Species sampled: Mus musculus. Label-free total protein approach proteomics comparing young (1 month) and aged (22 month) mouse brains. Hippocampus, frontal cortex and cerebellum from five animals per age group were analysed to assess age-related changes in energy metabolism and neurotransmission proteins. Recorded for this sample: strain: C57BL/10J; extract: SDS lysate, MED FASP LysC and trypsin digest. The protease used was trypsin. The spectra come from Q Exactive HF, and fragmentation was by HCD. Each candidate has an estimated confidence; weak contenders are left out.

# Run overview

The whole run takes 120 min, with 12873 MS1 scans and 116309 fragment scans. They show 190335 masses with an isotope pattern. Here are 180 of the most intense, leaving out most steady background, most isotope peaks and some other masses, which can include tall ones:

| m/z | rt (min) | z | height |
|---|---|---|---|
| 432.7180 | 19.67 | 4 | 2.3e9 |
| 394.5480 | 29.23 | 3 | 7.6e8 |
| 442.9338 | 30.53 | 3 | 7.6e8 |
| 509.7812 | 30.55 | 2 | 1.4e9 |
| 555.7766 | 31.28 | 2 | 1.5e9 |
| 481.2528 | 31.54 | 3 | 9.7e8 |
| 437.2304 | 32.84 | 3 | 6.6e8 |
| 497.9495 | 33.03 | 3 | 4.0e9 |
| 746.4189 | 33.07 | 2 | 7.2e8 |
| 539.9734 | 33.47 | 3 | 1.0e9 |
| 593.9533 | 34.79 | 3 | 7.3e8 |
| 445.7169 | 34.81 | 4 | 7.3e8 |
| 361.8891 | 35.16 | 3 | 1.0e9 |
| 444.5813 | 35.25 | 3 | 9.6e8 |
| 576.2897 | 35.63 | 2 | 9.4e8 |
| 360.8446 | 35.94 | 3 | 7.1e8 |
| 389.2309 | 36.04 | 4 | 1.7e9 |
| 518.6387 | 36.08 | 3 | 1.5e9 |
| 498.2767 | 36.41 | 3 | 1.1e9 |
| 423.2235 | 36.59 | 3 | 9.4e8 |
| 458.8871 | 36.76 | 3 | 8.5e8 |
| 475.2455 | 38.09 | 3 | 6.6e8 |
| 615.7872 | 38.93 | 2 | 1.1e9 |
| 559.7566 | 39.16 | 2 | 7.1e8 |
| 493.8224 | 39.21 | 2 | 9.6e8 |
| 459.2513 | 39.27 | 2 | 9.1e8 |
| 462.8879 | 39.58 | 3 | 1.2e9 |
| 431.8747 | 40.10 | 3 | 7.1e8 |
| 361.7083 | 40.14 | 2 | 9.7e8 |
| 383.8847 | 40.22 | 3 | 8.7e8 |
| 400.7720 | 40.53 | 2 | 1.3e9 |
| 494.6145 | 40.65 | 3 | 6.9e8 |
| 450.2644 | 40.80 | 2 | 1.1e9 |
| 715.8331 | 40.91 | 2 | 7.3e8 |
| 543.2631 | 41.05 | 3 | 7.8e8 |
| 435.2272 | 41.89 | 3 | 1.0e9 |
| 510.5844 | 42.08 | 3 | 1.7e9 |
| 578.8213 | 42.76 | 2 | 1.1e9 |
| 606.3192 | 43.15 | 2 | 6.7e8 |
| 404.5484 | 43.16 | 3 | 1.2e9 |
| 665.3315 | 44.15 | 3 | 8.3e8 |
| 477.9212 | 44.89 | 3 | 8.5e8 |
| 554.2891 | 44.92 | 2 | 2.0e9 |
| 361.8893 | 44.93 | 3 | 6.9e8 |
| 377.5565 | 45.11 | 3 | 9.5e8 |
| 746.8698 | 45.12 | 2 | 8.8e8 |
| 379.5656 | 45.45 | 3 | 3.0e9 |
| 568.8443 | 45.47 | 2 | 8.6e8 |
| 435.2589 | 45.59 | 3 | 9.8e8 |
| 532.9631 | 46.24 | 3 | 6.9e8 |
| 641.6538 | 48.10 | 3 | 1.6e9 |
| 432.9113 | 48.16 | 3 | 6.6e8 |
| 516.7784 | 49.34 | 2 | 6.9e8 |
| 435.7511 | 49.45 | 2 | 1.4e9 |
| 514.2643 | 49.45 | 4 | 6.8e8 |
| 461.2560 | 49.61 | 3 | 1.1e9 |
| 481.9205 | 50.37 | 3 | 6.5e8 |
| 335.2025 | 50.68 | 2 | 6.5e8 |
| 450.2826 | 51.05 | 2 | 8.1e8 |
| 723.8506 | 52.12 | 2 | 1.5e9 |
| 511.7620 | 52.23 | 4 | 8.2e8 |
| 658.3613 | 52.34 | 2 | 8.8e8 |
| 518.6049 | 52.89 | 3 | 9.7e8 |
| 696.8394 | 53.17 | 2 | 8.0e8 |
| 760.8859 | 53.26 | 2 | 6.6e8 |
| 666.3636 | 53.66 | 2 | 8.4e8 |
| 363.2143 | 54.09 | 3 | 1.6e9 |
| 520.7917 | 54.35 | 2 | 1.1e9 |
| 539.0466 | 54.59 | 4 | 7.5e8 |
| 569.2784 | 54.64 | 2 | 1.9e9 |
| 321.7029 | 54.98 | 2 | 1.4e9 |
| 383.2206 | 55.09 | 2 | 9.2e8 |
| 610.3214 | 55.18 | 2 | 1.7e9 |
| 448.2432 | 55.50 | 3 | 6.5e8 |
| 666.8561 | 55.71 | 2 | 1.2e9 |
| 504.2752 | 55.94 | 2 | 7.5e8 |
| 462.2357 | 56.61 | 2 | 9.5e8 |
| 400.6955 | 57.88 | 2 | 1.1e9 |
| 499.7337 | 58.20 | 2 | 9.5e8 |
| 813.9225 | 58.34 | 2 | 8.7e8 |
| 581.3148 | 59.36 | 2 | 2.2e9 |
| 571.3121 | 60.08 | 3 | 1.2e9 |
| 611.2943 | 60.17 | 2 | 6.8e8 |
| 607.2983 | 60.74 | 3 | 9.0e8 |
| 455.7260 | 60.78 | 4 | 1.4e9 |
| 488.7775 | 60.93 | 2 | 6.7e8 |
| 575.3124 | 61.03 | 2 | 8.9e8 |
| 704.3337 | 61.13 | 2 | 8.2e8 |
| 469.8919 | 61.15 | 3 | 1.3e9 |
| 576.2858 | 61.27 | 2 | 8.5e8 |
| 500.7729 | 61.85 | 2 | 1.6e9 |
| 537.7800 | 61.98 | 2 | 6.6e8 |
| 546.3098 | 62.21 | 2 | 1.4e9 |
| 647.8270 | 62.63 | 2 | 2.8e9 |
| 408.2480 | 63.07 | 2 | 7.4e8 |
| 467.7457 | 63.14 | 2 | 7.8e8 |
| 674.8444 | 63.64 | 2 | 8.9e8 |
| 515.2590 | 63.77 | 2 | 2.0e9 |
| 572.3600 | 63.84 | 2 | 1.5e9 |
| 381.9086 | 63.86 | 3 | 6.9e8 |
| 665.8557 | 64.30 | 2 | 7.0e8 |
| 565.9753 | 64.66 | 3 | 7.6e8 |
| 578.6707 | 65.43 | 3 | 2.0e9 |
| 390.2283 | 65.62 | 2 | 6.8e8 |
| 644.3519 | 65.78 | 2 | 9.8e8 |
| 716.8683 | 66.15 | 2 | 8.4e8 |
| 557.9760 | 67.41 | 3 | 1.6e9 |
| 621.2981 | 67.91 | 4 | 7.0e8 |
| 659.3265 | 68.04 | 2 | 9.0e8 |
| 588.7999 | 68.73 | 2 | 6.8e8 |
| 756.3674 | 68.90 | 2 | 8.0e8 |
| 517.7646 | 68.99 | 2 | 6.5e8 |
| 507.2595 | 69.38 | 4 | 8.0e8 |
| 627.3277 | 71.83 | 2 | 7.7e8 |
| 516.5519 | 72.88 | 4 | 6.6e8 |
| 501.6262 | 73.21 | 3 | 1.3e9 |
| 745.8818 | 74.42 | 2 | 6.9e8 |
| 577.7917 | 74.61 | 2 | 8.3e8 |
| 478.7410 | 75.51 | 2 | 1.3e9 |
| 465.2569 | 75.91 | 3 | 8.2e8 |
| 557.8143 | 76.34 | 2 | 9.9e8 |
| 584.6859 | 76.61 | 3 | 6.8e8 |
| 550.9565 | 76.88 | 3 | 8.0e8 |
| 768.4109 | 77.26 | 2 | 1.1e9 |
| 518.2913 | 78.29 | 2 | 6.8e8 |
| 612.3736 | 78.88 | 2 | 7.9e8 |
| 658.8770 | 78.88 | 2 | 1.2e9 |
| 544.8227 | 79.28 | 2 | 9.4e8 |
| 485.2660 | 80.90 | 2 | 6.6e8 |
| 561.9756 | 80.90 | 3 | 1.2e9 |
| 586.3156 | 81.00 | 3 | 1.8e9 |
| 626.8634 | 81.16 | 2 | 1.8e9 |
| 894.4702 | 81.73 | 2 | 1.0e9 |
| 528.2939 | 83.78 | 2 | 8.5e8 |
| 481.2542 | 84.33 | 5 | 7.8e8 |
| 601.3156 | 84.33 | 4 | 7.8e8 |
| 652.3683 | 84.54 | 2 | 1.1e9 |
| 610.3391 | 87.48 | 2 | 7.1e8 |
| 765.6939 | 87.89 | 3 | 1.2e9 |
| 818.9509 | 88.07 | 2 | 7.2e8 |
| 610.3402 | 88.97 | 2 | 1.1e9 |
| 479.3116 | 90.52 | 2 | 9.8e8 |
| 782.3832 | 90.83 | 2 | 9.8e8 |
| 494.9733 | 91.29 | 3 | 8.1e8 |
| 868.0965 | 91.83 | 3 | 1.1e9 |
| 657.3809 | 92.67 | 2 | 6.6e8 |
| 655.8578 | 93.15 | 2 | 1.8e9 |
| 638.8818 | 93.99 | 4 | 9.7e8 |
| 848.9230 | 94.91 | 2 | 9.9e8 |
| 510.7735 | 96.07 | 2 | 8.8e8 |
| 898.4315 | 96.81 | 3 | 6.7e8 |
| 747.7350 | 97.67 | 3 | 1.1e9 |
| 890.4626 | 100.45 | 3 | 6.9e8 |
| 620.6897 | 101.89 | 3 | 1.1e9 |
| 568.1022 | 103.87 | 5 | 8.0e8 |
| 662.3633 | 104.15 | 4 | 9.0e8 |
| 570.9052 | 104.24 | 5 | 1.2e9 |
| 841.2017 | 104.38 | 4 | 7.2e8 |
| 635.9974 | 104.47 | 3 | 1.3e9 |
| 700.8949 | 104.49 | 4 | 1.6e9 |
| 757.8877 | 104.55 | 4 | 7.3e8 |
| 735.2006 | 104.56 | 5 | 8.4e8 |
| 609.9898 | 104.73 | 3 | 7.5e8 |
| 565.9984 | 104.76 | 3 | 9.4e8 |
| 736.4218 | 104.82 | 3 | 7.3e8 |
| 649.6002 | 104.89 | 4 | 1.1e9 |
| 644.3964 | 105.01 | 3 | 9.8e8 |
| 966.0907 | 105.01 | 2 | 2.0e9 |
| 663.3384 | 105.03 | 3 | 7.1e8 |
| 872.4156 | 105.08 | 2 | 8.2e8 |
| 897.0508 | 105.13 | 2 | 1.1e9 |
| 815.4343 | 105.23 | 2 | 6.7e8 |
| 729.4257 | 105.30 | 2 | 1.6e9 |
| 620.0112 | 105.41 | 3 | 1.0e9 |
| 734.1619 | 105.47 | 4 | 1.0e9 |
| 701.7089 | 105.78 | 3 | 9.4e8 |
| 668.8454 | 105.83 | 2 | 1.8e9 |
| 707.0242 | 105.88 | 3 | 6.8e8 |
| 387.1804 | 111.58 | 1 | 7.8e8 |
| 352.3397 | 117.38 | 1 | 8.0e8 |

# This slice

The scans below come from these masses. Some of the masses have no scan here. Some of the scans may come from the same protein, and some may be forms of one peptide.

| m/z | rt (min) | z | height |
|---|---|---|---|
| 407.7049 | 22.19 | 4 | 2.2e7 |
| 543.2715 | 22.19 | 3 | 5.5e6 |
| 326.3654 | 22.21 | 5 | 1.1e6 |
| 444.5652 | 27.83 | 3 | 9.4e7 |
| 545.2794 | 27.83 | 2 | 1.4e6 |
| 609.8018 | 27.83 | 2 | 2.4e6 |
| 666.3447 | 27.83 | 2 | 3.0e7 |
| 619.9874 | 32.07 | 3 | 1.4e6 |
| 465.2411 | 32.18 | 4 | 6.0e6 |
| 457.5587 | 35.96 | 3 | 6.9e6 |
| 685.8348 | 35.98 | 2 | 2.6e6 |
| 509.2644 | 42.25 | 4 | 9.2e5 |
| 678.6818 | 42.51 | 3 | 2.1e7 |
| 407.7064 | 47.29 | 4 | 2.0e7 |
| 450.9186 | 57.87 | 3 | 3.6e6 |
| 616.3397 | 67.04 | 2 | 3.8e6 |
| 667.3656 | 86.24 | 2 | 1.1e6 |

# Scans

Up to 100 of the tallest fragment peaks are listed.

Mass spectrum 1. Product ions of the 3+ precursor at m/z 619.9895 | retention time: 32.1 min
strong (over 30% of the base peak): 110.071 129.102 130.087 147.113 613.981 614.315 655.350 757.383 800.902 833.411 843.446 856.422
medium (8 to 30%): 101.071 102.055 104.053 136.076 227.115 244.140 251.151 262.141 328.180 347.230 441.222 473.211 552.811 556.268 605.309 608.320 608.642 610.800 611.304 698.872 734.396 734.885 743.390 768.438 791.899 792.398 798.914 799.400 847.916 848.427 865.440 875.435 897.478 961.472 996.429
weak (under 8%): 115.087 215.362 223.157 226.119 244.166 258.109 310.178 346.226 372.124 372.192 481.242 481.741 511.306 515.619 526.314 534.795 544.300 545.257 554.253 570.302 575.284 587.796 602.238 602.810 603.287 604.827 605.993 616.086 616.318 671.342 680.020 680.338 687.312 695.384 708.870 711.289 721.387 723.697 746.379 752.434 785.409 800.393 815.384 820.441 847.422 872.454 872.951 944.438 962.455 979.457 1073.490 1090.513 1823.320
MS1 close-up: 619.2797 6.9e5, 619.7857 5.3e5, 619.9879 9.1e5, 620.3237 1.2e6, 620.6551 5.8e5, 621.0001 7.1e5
Assigned peaks:
ion	m/z
y1 +K	147.11
y2 +D	262.14
y6	746.38
y7 +S	833.41
y8 +Q	961.47
y8^2	481.24
y9 +E	1090.51
y14^2	865.44
b4	526.31
b5 +E	655.35
b5^2	328.18
b6 +L	768.44
b7 +E	897.48
b12^2	734.89
b13^2 +Q	798.91
b14^2 +D	856.42
y1-18	129.10
y1-17	130.09
y3-18	372.19
y8-17	944.44
y9-17	1073.49
b14-18^2	847.42
b14-17^2	847.92
a1	101.07
prec-18^3	613.98
prec-17^3	614.32
int(QE)	258.11
E immonium	102.06
y8^2 iso1	481.74
What it could be:
1. QRIQELEQSAREQDK (prob. 0.99)
Source protein: Vesicle transport protein SEC20 (Bnip1, Q6QD59)

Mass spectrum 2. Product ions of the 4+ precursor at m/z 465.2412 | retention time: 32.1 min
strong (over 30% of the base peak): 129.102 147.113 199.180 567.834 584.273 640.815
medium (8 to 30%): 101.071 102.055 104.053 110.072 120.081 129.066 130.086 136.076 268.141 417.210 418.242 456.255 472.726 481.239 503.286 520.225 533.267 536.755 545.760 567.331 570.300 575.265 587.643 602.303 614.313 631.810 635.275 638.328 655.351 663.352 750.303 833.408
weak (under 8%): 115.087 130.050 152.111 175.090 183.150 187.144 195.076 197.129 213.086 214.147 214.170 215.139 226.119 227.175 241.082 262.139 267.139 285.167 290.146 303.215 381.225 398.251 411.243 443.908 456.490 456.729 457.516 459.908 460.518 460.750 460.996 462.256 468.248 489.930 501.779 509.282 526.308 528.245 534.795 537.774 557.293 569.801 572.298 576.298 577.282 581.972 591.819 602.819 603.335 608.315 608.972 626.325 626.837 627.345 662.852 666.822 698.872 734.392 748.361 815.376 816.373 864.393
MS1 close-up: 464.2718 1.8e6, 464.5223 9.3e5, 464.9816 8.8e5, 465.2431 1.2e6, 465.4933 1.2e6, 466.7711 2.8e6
The same neutral mass as scan 1, at another charge and at about the same time. Recurring here: scan 1's b4, b5, y1, y2, y7 and y8^2.
Assigned peaks:
ion	m/z
y1 +K	147.11
y2 +D	262.14
y7	833.41
y7^2	417.21
y8^2 +Q	481.24
y9^2 +E	545.76
y10^2 +L	602.30
y11^2 +E	666.82
b2 +QR	285.17
b3 +I	398.25
b4 +Q	526.31
b5 +E	655.35
y1-18	129.10
y1-17	130.09
y7-17	816.37
y8-17^2	472.73
y9-18^2	536.76
b2-17	268.14
b3-17	381.23
b4-17	509.28
b5-17	638.33
a1	101.07
E immonium	102.06
What it could be:
1. QRIQELEQSAREQDK (prob. 0.99)
Source protein: Vesicle transport protein SEC20 (Bnip1, Q6QD59)

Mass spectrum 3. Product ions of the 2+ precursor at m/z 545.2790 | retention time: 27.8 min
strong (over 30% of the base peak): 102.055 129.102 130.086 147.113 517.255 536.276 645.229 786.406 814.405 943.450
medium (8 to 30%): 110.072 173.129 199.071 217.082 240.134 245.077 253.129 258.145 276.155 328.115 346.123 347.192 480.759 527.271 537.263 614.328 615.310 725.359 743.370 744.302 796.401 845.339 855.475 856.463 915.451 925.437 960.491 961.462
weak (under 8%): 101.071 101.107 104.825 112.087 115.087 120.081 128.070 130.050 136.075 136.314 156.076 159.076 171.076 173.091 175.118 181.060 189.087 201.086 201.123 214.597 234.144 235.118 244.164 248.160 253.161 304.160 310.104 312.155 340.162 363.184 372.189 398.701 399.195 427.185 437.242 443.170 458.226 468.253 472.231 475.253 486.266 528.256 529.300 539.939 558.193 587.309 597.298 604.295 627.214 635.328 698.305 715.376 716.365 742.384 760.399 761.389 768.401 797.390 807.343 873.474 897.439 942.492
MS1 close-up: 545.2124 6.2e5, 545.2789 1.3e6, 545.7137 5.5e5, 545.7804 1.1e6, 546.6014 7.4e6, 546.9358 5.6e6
Assigned peaks:
ion	m/z
y1 +K	147.11
y2 +E	276.16
y3 +A	347.19
y4 +Q	475.25
y5 +E	604.30
y6 +R	760.40
y7 +L	873.47
y7^2	437.24
y8^2 +S	480.76
b2 +ES	217.08
b4 +LR	486.27
b5 +E	615.31
b6 +Q	743.37
b6^2	372.19
b7 +A	814.41
b8 +E	943.45
b8^2	472.23
y1-18	129.10
y1-17	130.09
y2-18	258.15
y4-17	458.23
y6-18	742.38
y7-18	855.48
y7-17	856.46
y8-18	942.49
b2-18	199.07
b3-18	312.16
b4-18	468.25
b5-18	597.30
b6-18	725.36
b6-18^2	363.18
b7-18	796.40
b7-18^2	398.70
b7-17^2	399.20
b8-18	925.44
a1	102.06
a2	189.09
a6	715.38
a7	786.41
a8	915.45
prec-18^2	536.28
int(AE-28)	173.09
int(SL-28)	173.13
int(AE)	201.09
int(SL)	201.12
Q immonium	101.07
K immonium	101.11
R-17 immonium	112.09
What it could be:
1. ESLREQAEK (prob. 0.99)
Source protein: ATP-sensitive inward rectifier potassium channel 10 (Kcnj10, Q9JM63)

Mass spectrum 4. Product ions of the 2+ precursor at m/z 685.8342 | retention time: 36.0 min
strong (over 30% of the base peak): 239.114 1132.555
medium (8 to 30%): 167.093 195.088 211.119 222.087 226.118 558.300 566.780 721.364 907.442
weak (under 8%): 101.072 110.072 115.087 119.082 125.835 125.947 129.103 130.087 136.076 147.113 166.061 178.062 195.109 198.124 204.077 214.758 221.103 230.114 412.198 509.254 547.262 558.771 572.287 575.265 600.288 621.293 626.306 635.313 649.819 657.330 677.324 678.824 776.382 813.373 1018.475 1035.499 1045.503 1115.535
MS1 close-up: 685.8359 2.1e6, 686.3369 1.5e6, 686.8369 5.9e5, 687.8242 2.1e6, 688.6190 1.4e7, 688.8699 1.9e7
Assigned peaks:
ion	m/z
y5	558.30
y6 +Y	721.36
y7 +W	907.44
y8 +Q	1035.50
y9 +P	1132.56
y9^2	566.78
y10^2 +H	635.31
b2 +TH	239.11
b6	813.37
y8-17	1018.48
y8-18^2	509.25
y9-17	1115.54
y10-18^2	626.31
b2-18	221.10
a2	211.12
prec-17^2	677.32
int(PQ-28)	198.12
int(PQ)	226.12
int(PQW)	412.20
int(PQWY)	575.27
Q immonium	101.07
H immonium	110.07
Y immonium	136.08
What it could be:
1. THPQWYPARQS (prob. 0.99)
Source protein: Very-long-chain enoyl-CoA reductase (Tecr, Q9CY27)

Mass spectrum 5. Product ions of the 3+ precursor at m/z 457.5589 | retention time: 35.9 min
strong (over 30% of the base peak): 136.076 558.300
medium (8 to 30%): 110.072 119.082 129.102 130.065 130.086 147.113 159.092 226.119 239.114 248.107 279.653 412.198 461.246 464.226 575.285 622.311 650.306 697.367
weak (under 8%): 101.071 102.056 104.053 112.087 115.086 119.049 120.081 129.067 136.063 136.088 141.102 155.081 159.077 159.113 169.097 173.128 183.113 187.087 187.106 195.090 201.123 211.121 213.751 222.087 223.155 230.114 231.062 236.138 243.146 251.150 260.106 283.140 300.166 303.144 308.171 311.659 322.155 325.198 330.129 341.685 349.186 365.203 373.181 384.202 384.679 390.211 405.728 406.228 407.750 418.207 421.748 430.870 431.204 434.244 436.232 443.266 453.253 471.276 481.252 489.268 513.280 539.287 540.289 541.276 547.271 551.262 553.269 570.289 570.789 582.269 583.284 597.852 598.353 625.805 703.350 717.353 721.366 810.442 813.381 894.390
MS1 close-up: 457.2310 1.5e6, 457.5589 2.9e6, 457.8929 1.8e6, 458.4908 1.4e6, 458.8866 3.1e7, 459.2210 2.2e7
Same neutral mass as scan 4, in a different charge state and at about the same time. Shared peaks include scan 4's b2, b6, y5 and y6.
Assigned peaks:
ion	m/z
y3 +RQS	390.21
y4 +A	461.25
y5 +P	558.30
y5^2	279.65
y6 +Y	721.37
b2 +TH	239.11
b4 +PQ	464.23
b5 +W	650.31
b6 +Y	813.38
y3-17	373.18
y5-18	540.29
y5-17	541.28
y6-18	703.35
a2	211.12
a3	308.17
a4	436.23
a5	622.31
int(PA-28)	141.10
int(PA)	169.10
int(PQ)	226.12
int(PAR)	325.20
int(PQW)	412.20
Q immonium	101.07
H immonium	110.07
R-17 immonium	112.09
Y immonium	136.08
W immonium	159.09
What it could be:
1. THPQWYPARQS (prob. 0.99)
Source protein: Very-long-chain enoyl-CoA reductase (Tecr, Q9CY27)

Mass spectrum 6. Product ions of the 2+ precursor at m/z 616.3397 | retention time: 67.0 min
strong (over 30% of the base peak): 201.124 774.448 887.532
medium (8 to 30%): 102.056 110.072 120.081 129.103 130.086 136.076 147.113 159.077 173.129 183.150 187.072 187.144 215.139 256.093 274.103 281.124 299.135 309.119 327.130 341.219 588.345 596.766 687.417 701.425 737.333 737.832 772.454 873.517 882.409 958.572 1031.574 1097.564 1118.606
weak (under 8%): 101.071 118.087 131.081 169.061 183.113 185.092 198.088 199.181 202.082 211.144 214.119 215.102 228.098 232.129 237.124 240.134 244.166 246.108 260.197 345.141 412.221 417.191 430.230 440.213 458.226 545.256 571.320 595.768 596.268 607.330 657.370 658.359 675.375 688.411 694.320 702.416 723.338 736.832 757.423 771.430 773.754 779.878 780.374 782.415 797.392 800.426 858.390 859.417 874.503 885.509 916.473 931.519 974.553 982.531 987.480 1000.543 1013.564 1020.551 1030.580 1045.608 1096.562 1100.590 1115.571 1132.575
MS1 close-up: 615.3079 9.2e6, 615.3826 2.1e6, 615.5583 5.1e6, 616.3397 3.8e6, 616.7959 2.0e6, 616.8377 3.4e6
Assigned peaks:
ion	m/z
y1 +V	118.09
y2 +N	232.13
y5 +RIS	588.35
y6 +V	687.42
y7 +S	774.45
y8 +L	887.53
y9 +A	958.57
y10 +S	1045.61
b2 +EG	187.07
b3 +S	274.10
b4 +A	345.14
b5 +L	458.23
b6 +S	545.26
b8 +VR	800.43
b10 +IS	1000.54
y2-18	214.12
y2-17	215.10
y5-17	571.32
y7-17	757.42
b2-18	169.06
b3-18	256.09
b4-18	327.13
b5-18	440.21
b8-18	782.42
b10-18	982.53
b11-18	1096.56
b11-17	1097.56
a1	102.06
a2	159.08
a3	246.11
a5	430.23
prec-18^2	607.33
What it could be:
1. EGSALSVRISNV (prob. 0.99)
Source protein: ATP-sensitive inward rectifier potassium channel 10 (Kcnj10, Q9JM63)

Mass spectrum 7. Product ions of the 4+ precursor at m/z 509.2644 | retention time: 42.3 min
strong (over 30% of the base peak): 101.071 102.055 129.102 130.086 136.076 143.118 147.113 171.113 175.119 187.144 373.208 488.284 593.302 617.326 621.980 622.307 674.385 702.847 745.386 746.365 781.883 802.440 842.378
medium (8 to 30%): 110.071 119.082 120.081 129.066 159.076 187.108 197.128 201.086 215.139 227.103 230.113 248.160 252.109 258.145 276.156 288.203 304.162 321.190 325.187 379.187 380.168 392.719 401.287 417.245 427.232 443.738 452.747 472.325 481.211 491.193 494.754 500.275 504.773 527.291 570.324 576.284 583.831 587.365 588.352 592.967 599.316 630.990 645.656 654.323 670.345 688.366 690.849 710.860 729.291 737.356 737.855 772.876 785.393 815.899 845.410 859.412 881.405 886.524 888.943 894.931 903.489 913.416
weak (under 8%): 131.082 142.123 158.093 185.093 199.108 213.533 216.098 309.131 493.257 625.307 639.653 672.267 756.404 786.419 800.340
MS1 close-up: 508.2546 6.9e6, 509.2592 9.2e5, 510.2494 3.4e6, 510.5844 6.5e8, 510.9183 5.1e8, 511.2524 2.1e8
Assigned peaks:
ion	m/z
y1 +K	147.11
y2 +E	276.16
y3 +P	373.21
y3^2	187.11
y10^2	576.28
y16^2	888.94
y16^3	592.97
y17^3 +S	621.98
y18^3 +A	645.66
b2 +VA	171.11
b3 +S	258.15
b14^2	745.39
y1-18	129.10
y1-17	130.09
y12-18^2	702.85
a2	143.12
E immonium	102.06
Y immonium	136.08
y16^3 iso1	593.30
What it could be:
1. VASPSGLRDSTVRYGDPEK (prob. 0.90)
Source protein: ATP-sensitive inward rectifier potassium channel 10 (Kcnj10, Q9JM63)

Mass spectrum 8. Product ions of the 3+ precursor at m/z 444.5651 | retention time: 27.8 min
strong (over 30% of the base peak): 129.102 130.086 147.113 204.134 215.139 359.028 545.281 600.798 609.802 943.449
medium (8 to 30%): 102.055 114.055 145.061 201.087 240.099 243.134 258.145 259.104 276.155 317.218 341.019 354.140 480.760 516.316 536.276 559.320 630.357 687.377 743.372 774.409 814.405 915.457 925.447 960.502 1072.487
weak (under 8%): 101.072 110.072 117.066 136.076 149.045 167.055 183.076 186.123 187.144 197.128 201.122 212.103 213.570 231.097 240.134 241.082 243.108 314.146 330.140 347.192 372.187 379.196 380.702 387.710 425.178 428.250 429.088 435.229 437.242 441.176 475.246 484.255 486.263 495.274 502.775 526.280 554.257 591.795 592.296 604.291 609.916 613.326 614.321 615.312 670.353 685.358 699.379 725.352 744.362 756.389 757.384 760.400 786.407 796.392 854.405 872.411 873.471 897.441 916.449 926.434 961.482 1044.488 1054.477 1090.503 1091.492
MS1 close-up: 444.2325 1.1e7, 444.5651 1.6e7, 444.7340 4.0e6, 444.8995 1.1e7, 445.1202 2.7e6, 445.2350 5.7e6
Relative to scan 3, this peptide measures about 242.13 Da heavier. The two peak together, so the shorter may have broken off the longer in the ion source. Shared peaks include scan 3's y2, y3, y4, y5, y6, y7, y7^2 and y8^2.
Assigned peaks:
ion	m/z
y1 +K	147.11
y2 +E	276.16
y3 +A	347.19
y4 +Q	475.25
y5 +E	604.29
y6 +R	760.40
y6^2	380.70
y7 +L	873.47
y7^2	437.24
y8 +S	960.50
y8^2	480.76
y9^2 +E	545.28
y10^2 +E	609.80
b2 +LE	243.13
y1-18	129.10
y1-17	130.09
y2-18	258.15
y6-17	743.37
y6-17^2	372.19
y9-18^2	536.28
y10-18^2	600.80
a2	215.14
int(AE-18)	183.08
int(AE)	201.09
int(SL)	201.12
int(ESLR)	486.26
Q immonium	101.07
E immonium	102.06
What it could be:
1. LEESLREQAEK (prob. 0.99)
Source protein: ATP-sensitive inward rectifier potassium channel 10 (Kcnj10, Q9JM63)

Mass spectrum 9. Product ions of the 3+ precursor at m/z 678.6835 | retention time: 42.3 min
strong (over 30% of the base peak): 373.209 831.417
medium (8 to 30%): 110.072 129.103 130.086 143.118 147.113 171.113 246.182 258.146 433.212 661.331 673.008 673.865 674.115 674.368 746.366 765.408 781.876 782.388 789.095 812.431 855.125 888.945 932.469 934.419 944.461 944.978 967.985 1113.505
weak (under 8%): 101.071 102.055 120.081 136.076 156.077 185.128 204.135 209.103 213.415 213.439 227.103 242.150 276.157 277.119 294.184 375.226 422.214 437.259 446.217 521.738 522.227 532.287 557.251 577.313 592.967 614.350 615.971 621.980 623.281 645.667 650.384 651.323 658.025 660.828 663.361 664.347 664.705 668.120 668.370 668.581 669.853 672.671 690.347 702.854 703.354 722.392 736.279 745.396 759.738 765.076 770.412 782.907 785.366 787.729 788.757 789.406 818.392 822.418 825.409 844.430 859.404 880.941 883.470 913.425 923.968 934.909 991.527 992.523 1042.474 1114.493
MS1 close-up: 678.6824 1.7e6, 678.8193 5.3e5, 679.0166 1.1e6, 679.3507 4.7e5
The same neutral mass as scan 7, in a different charge state and at about the same time. Recurring here: scan 7's b3, b14^2, y1, y2, y3, y16^2, y16^3 and y17^3.
Assigned peaks:
ion	m/z
y1 +K	147.11
y2 +E	276.16
y3 +P	373.21
y16^2	888.95
y16^3	592.97
y17^2 +S	932.47
y17^3	621.98
y18^2 +A	967.99
b2 +VA	171.11
b3 +S	258.15
b9	883.47
b14^2	745.40
b16^2 +GD	831.42
b18^2 +PE	944.46
y1-18	129.10
y1-17	130.09
y12-18^2	702.85
y17-17^2	923.97
b16-18^2	822.42
a2	143.12
prec-18^3	672.67
prec-17^3	673.01
int(PE)	227.10
E immonium	102.06
Y immonium	136.08
y12-18^2 iso1	703.35
What it could be:
1. VASPSGLRDSTVRYGDPEK (prob. 0.90)
Source protein: ATP-sensitive inward rectifier potassium channel 10 (Kcnj10, Q9JM63)

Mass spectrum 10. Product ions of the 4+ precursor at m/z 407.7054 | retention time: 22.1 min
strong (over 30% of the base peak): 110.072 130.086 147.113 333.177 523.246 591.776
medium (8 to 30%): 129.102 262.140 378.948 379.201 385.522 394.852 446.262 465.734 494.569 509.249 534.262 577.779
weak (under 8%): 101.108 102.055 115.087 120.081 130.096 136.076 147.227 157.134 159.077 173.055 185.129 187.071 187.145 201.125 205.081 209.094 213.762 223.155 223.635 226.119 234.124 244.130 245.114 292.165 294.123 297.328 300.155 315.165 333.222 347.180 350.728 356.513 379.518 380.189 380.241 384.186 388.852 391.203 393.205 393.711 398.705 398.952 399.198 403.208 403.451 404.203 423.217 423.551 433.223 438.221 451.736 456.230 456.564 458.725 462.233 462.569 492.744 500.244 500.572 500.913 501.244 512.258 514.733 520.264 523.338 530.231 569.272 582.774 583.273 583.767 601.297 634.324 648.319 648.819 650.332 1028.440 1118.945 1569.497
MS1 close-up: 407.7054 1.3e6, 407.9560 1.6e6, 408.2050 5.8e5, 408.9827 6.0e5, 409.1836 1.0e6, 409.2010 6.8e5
Assigned peaks:
ion	m/z
y1 +K	147.11
y2 +D	262.14
y3 +A	333.18
y4 +I	446.26
y4^2	223.64
y5^2 +H	292.17
y11^2	650.33
y13^4 +GR	378.95
b2 +DG	173.06
b5 +RSN	530.23
b7^2 +VR	393.21
b8^2 +M	458.73
b9^2 +E	523.25
b10^2 +H	591.78
b10^3	394.85
b11^2 +I	648.32
b12^3 +A	456.23
b13^3 +D	494.57
y1-18	129.10
y1-17	130.09
y2-18	244.13
y2-17	245.11
y3-18	315.17
b9-17^2	514.73
b10-18^2	582.77
prec-17^4	403.45
int(IA-28)	157.13
int(AD-28)	159.08
int(IA)	185.13
int(AD)	187.07
int(IAD)	300.16
K immonium	101.11
E immonium	102.06
H immonium	110.07
y13^4 iso1	379.20
b12^3 iso1	456.56
b10-18^2 iso1	583.27
What it could be:
1. DGRSNVRMEHIADK (prob. 0.99)
Source protein: ATP-sensitive inward rectifier potassium channel 10 (Kcnj10, Q9JM63)

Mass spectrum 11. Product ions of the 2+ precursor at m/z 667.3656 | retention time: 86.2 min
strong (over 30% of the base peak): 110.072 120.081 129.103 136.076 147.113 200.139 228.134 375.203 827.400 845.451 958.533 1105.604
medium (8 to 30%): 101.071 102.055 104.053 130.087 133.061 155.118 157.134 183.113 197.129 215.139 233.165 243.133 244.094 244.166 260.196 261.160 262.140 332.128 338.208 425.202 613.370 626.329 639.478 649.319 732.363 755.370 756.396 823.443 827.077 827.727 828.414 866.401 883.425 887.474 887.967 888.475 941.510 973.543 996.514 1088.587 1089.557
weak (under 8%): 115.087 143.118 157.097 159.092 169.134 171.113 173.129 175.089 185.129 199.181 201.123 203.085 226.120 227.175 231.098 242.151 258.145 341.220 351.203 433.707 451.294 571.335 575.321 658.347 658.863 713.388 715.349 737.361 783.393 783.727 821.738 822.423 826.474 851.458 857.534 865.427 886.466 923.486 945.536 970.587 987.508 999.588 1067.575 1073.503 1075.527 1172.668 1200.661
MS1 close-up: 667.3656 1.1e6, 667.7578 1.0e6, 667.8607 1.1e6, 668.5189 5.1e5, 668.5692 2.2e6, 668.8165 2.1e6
Assigned peaks:
ion	m/z
y1 +K	147.11
y5	626.33
y6 +E	755.37
y7 +Q	883.43
y8 +L	996.51
b3 +[Gln->pyro-Glu]-QLL	338.21
b4 +L	451.29
y1-18	129.10
y1-17	130.09
y6-18	737.36
y7-18	865.43
y7-17	866.40
y7-17^2	433.71
a2	197.13
prec-18^2	658.35
Q immonium	101.07
E immonium	102.06
H immonium	110.07
What it could be:
1. [Gln->pyro-Glu]-QLLLQEVENHK (prob. 0.80)
2. NLFLIRVNTEN isolated at M+1 (prob. 0.05)
The fragments do not clearly separate these candidates.
Source protein: Vesicle transport protein SEC20 (Bnip1, Q6QD59), if the peptide is right

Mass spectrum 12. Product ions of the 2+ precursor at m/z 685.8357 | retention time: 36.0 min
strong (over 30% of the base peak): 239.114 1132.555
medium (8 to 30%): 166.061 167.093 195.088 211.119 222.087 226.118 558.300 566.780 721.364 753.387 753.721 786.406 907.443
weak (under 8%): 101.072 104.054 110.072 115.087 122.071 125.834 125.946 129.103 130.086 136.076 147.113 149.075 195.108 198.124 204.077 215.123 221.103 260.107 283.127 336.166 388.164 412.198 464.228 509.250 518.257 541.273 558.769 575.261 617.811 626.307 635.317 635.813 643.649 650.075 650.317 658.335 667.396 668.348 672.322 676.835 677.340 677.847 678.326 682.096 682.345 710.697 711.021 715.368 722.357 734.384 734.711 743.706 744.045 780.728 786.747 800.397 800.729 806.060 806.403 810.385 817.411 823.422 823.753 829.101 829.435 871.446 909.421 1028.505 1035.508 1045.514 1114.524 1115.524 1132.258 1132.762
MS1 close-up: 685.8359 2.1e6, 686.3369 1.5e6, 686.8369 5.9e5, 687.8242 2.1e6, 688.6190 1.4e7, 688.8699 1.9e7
The same neutral mass as scan 5, in a different charge state and at about the same time. Recurring here: scan 5's b2, b4, y5 and y6.
Assigned peaks:
ion	m/z
y5	558.30
y6 +Y	721.36
y7 +W	907.44
y8 +Q	1035.51
y8^2	518.26
y9 +P	1132.56
y9^2	566.78
y10^2 +H	635.32
b2 +TH	239.11
b3 +P	336.17
b4 +Q	464.23
y5-17	541.27
y8-18^2	509.25
y9-17	1115.52
y10-18^2	626.31
b2-18	221.10
a2	211.12
prec-18^2	676.84
int(PQ-28)	198.12
int(PQ)	226.12
int(PQW)	412.20
int(PQWY)	575.26
Q immonium	101.07
H immonium	110.07
Y immonium	136.08
y10^2 iso1	635.81
What it could be:
1. THPQWYPARQS (prob. 0.99)
Source protein: Very-long-chain enoyl-CoA reductase (Tecr, Q9CY27)

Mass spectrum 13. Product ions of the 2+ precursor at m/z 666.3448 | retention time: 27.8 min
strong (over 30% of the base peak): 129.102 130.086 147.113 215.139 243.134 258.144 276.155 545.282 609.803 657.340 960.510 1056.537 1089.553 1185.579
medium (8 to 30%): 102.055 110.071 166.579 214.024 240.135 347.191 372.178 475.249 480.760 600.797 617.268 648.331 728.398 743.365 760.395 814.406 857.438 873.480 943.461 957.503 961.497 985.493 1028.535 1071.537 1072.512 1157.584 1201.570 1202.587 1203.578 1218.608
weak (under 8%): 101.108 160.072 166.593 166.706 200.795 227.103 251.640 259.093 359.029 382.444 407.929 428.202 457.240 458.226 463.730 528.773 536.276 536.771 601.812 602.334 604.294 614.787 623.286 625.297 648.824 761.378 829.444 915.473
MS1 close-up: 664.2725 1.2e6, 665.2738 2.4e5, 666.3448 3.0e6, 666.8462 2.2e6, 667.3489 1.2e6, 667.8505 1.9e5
Same neutral mass as scan 8, in a different charge state and at about the same time. Recurring here: scan 8's y4, y5, y6, y7, y8, y8^2, y9^2 and y10^2.
Assigned peaks:
ion	m/z
y1 +K	147.11
y2 +E	276.16
y3 +A	347.19
y4 +Q	475.25
y5 +E	604.29
y6 +R	760.40
y7 +L	873.48
y8 +S	960.51
y8^2	480.76
y9 +E	1089.55
y9^2	545.28
y10 +E	1218.61
y10^2	609.80
b2 +LE	243.13
b3 +E	372.18
b6 +SLR	728.40
b7 +E	857.44
b8 +Q	985.49
b9 +A	1056.54
b9^2	528.77
b10 +E	1185.58
y1-18	129.10
y1-17	130.09
y2-18	258.14
y4-18	457.24
y4-17	458.23
y6-17	743.37
y9-18	1071.54
y9-18^2	536.28
y9-17^2	536.77
y10-17	1201.57
y10-18^2	600.80
a2	215.14
a7	829.44
a8	957.50
a9	1028.54
a10	1157.58
prec-18^2	657.34
int(EE)	259.09
K immonium	101.11
E immonium	102.06
What it could be:
1. LEESLREQAEK (prob. 0.99)
Source protein: ATP-sensitive inward rectifier potassium channel 10 (Kcnj10, Q9JM63)

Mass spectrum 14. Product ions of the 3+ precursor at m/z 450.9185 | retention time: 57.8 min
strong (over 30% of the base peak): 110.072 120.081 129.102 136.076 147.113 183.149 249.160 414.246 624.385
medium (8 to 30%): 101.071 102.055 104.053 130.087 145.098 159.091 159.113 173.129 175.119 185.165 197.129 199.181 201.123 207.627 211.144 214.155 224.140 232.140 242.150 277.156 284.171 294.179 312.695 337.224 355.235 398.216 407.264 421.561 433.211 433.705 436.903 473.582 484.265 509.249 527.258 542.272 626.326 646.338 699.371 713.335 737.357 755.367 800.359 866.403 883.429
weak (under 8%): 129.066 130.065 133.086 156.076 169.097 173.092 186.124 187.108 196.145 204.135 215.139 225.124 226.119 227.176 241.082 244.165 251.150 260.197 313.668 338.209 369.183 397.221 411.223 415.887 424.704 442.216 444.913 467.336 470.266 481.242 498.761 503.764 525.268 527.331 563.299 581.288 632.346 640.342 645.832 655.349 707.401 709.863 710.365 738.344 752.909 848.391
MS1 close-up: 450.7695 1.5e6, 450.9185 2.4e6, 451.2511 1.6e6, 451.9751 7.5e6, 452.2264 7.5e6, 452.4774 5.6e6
Assigned peaks:
ion	m/z
y1 +K	147.11
y2 +H	284.17
y3 +N	398.22
y4 +E	527.26
y5 +V	626.33
y5^2	313.67
y6 +E	755.37
y7 +Q	883.43
y7^2	442.22
y8^2 +L	498.76
b2 +QL	242.15
b3 +L	355.24
y1-18	129.10
y1-17	130.09
y4-18	509.25
y6-18	737.36
y6-17	738.34
y6-18^2	369.18
y7-17	866.40
y7-18^2	433.21
y7-17^2	433.71
b2-18	224.14
b2-17	225.12
b3-18	337.22
b3-17	338.21
a1	101.07
a2	214.16
prec-18^3	444.91
E immonium	102.06
H immonium	110.07
What it could be:
1. QLLLQEVENHK (prob. 0.99)
Source protein: Vesicle transport protein SEC20 (Bnip1, Q6QD59)

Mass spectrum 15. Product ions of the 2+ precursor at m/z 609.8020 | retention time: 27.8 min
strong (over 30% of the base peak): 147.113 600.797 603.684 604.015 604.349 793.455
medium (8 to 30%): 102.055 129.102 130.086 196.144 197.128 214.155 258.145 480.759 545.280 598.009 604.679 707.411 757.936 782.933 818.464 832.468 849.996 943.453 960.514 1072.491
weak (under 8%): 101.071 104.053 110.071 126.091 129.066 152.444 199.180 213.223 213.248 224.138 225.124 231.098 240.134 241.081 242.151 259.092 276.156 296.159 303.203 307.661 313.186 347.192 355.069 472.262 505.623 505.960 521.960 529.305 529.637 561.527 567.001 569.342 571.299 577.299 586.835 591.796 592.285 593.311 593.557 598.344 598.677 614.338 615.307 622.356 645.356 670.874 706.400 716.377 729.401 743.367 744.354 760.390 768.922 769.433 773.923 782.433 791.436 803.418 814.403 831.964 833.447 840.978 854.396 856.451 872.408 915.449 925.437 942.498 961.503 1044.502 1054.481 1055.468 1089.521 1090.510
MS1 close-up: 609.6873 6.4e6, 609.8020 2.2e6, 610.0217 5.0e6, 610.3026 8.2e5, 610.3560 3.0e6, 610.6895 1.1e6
Compared with scan 8, this peptide measures about 113.08 Da lighter. The two peak together, so the shorter may have broken off the longer in the ion source. The peaks in common include scan 8's y1, y2, y3, y6, y8, y8^2 and y9^2.
Assigned peaks:
ion	m/z
y1 +K	147.11
y2 +E	276.16
y3 +A	347.19
y6 +REQ	760.39
y8 +SL	960.51
y8^2	480.76
y9^2 +E	545.28
b2 +EE	259.09
b5 +SLR	615.31
b6 +E	744.35
b7 +Q	872.41
b8 +A	943.45
b9 +E	1072.49
y1-18	129.10
y1-17	130.09
y2-18	258.15
y6-17	743.37
y7-17	856.45
y8-18	942.50
b2-18	241.08
b7-18	854.40
b8-18	925.44
b9-18	1054.48
b9-17	1055.47
a1	102.06
a2	231.10
a8	915.45
a9	1044.50
prec-18^2	600.80
Q immonium	101.07
What it could be:
1. EESLREQAEK (prob. 0.99)
Source protein: ATP-sensitive inward rectifier potassium channel 10 (Kcnj10, Q9JM63)

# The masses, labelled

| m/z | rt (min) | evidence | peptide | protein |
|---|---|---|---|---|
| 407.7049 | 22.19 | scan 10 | DGRSNVRMEHIADK | Kcnj10 |
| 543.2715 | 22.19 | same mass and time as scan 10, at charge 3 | DGRSNVRMEHIADK | Kcnj10 |
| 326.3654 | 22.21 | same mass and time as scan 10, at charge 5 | DGRSNVRMEHIADK | Kcnj10 |
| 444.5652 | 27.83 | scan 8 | LEESLREQAEK | Kcnj10 |
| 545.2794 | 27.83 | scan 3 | ESLREQAEK | Kcnj10 |
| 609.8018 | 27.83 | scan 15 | EESLREQAEK | Kcnj10 |
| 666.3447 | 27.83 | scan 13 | LEESLREQAEK | Kcnj10 |
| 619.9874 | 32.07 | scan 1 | QRIQELEQSAREQDK | Bnip1 |
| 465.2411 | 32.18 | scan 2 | QRIQELEQSAREQDK | Bnip1 |
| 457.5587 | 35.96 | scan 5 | THPQWYPARQS | Tecr |
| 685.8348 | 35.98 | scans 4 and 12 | THPQWYPARQS | Tecr |
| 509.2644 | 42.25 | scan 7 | VASPSGLRDSTVRYGDPEK | Kcnj10 |
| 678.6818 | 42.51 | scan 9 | VASPSGLRDSTVRYGDPEK | Kcnj10 |
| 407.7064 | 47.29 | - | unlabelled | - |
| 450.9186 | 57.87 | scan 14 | QLLLQEVENHK | Bnip1 |
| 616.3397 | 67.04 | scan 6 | EGSALSVRISNV | Kcnj10 |
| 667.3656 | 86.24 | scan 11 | [Gln->pyro-Glu]-QLLLQEVENHK (uncertain) | Bnip1, if the peptide is right |

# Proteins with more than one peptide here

- Scans 1, 2 and 14: 2 peptides of Vesicle transport protein SEC20 (Bnip1, Q6QD59). These scans cover residues 56-70 and 75-85 of its 228 residues. Scan 11 may belong here too.
- Scans 3, 6, 7, 8, 9, 10, 13 and 15: 6 peptides of ATP-sensitive inward rectifier potassium channel 10 (Kcnj10, Q9JM63). These scans cover residues 34-47, 336-354 and 357-379 of its 379 residues.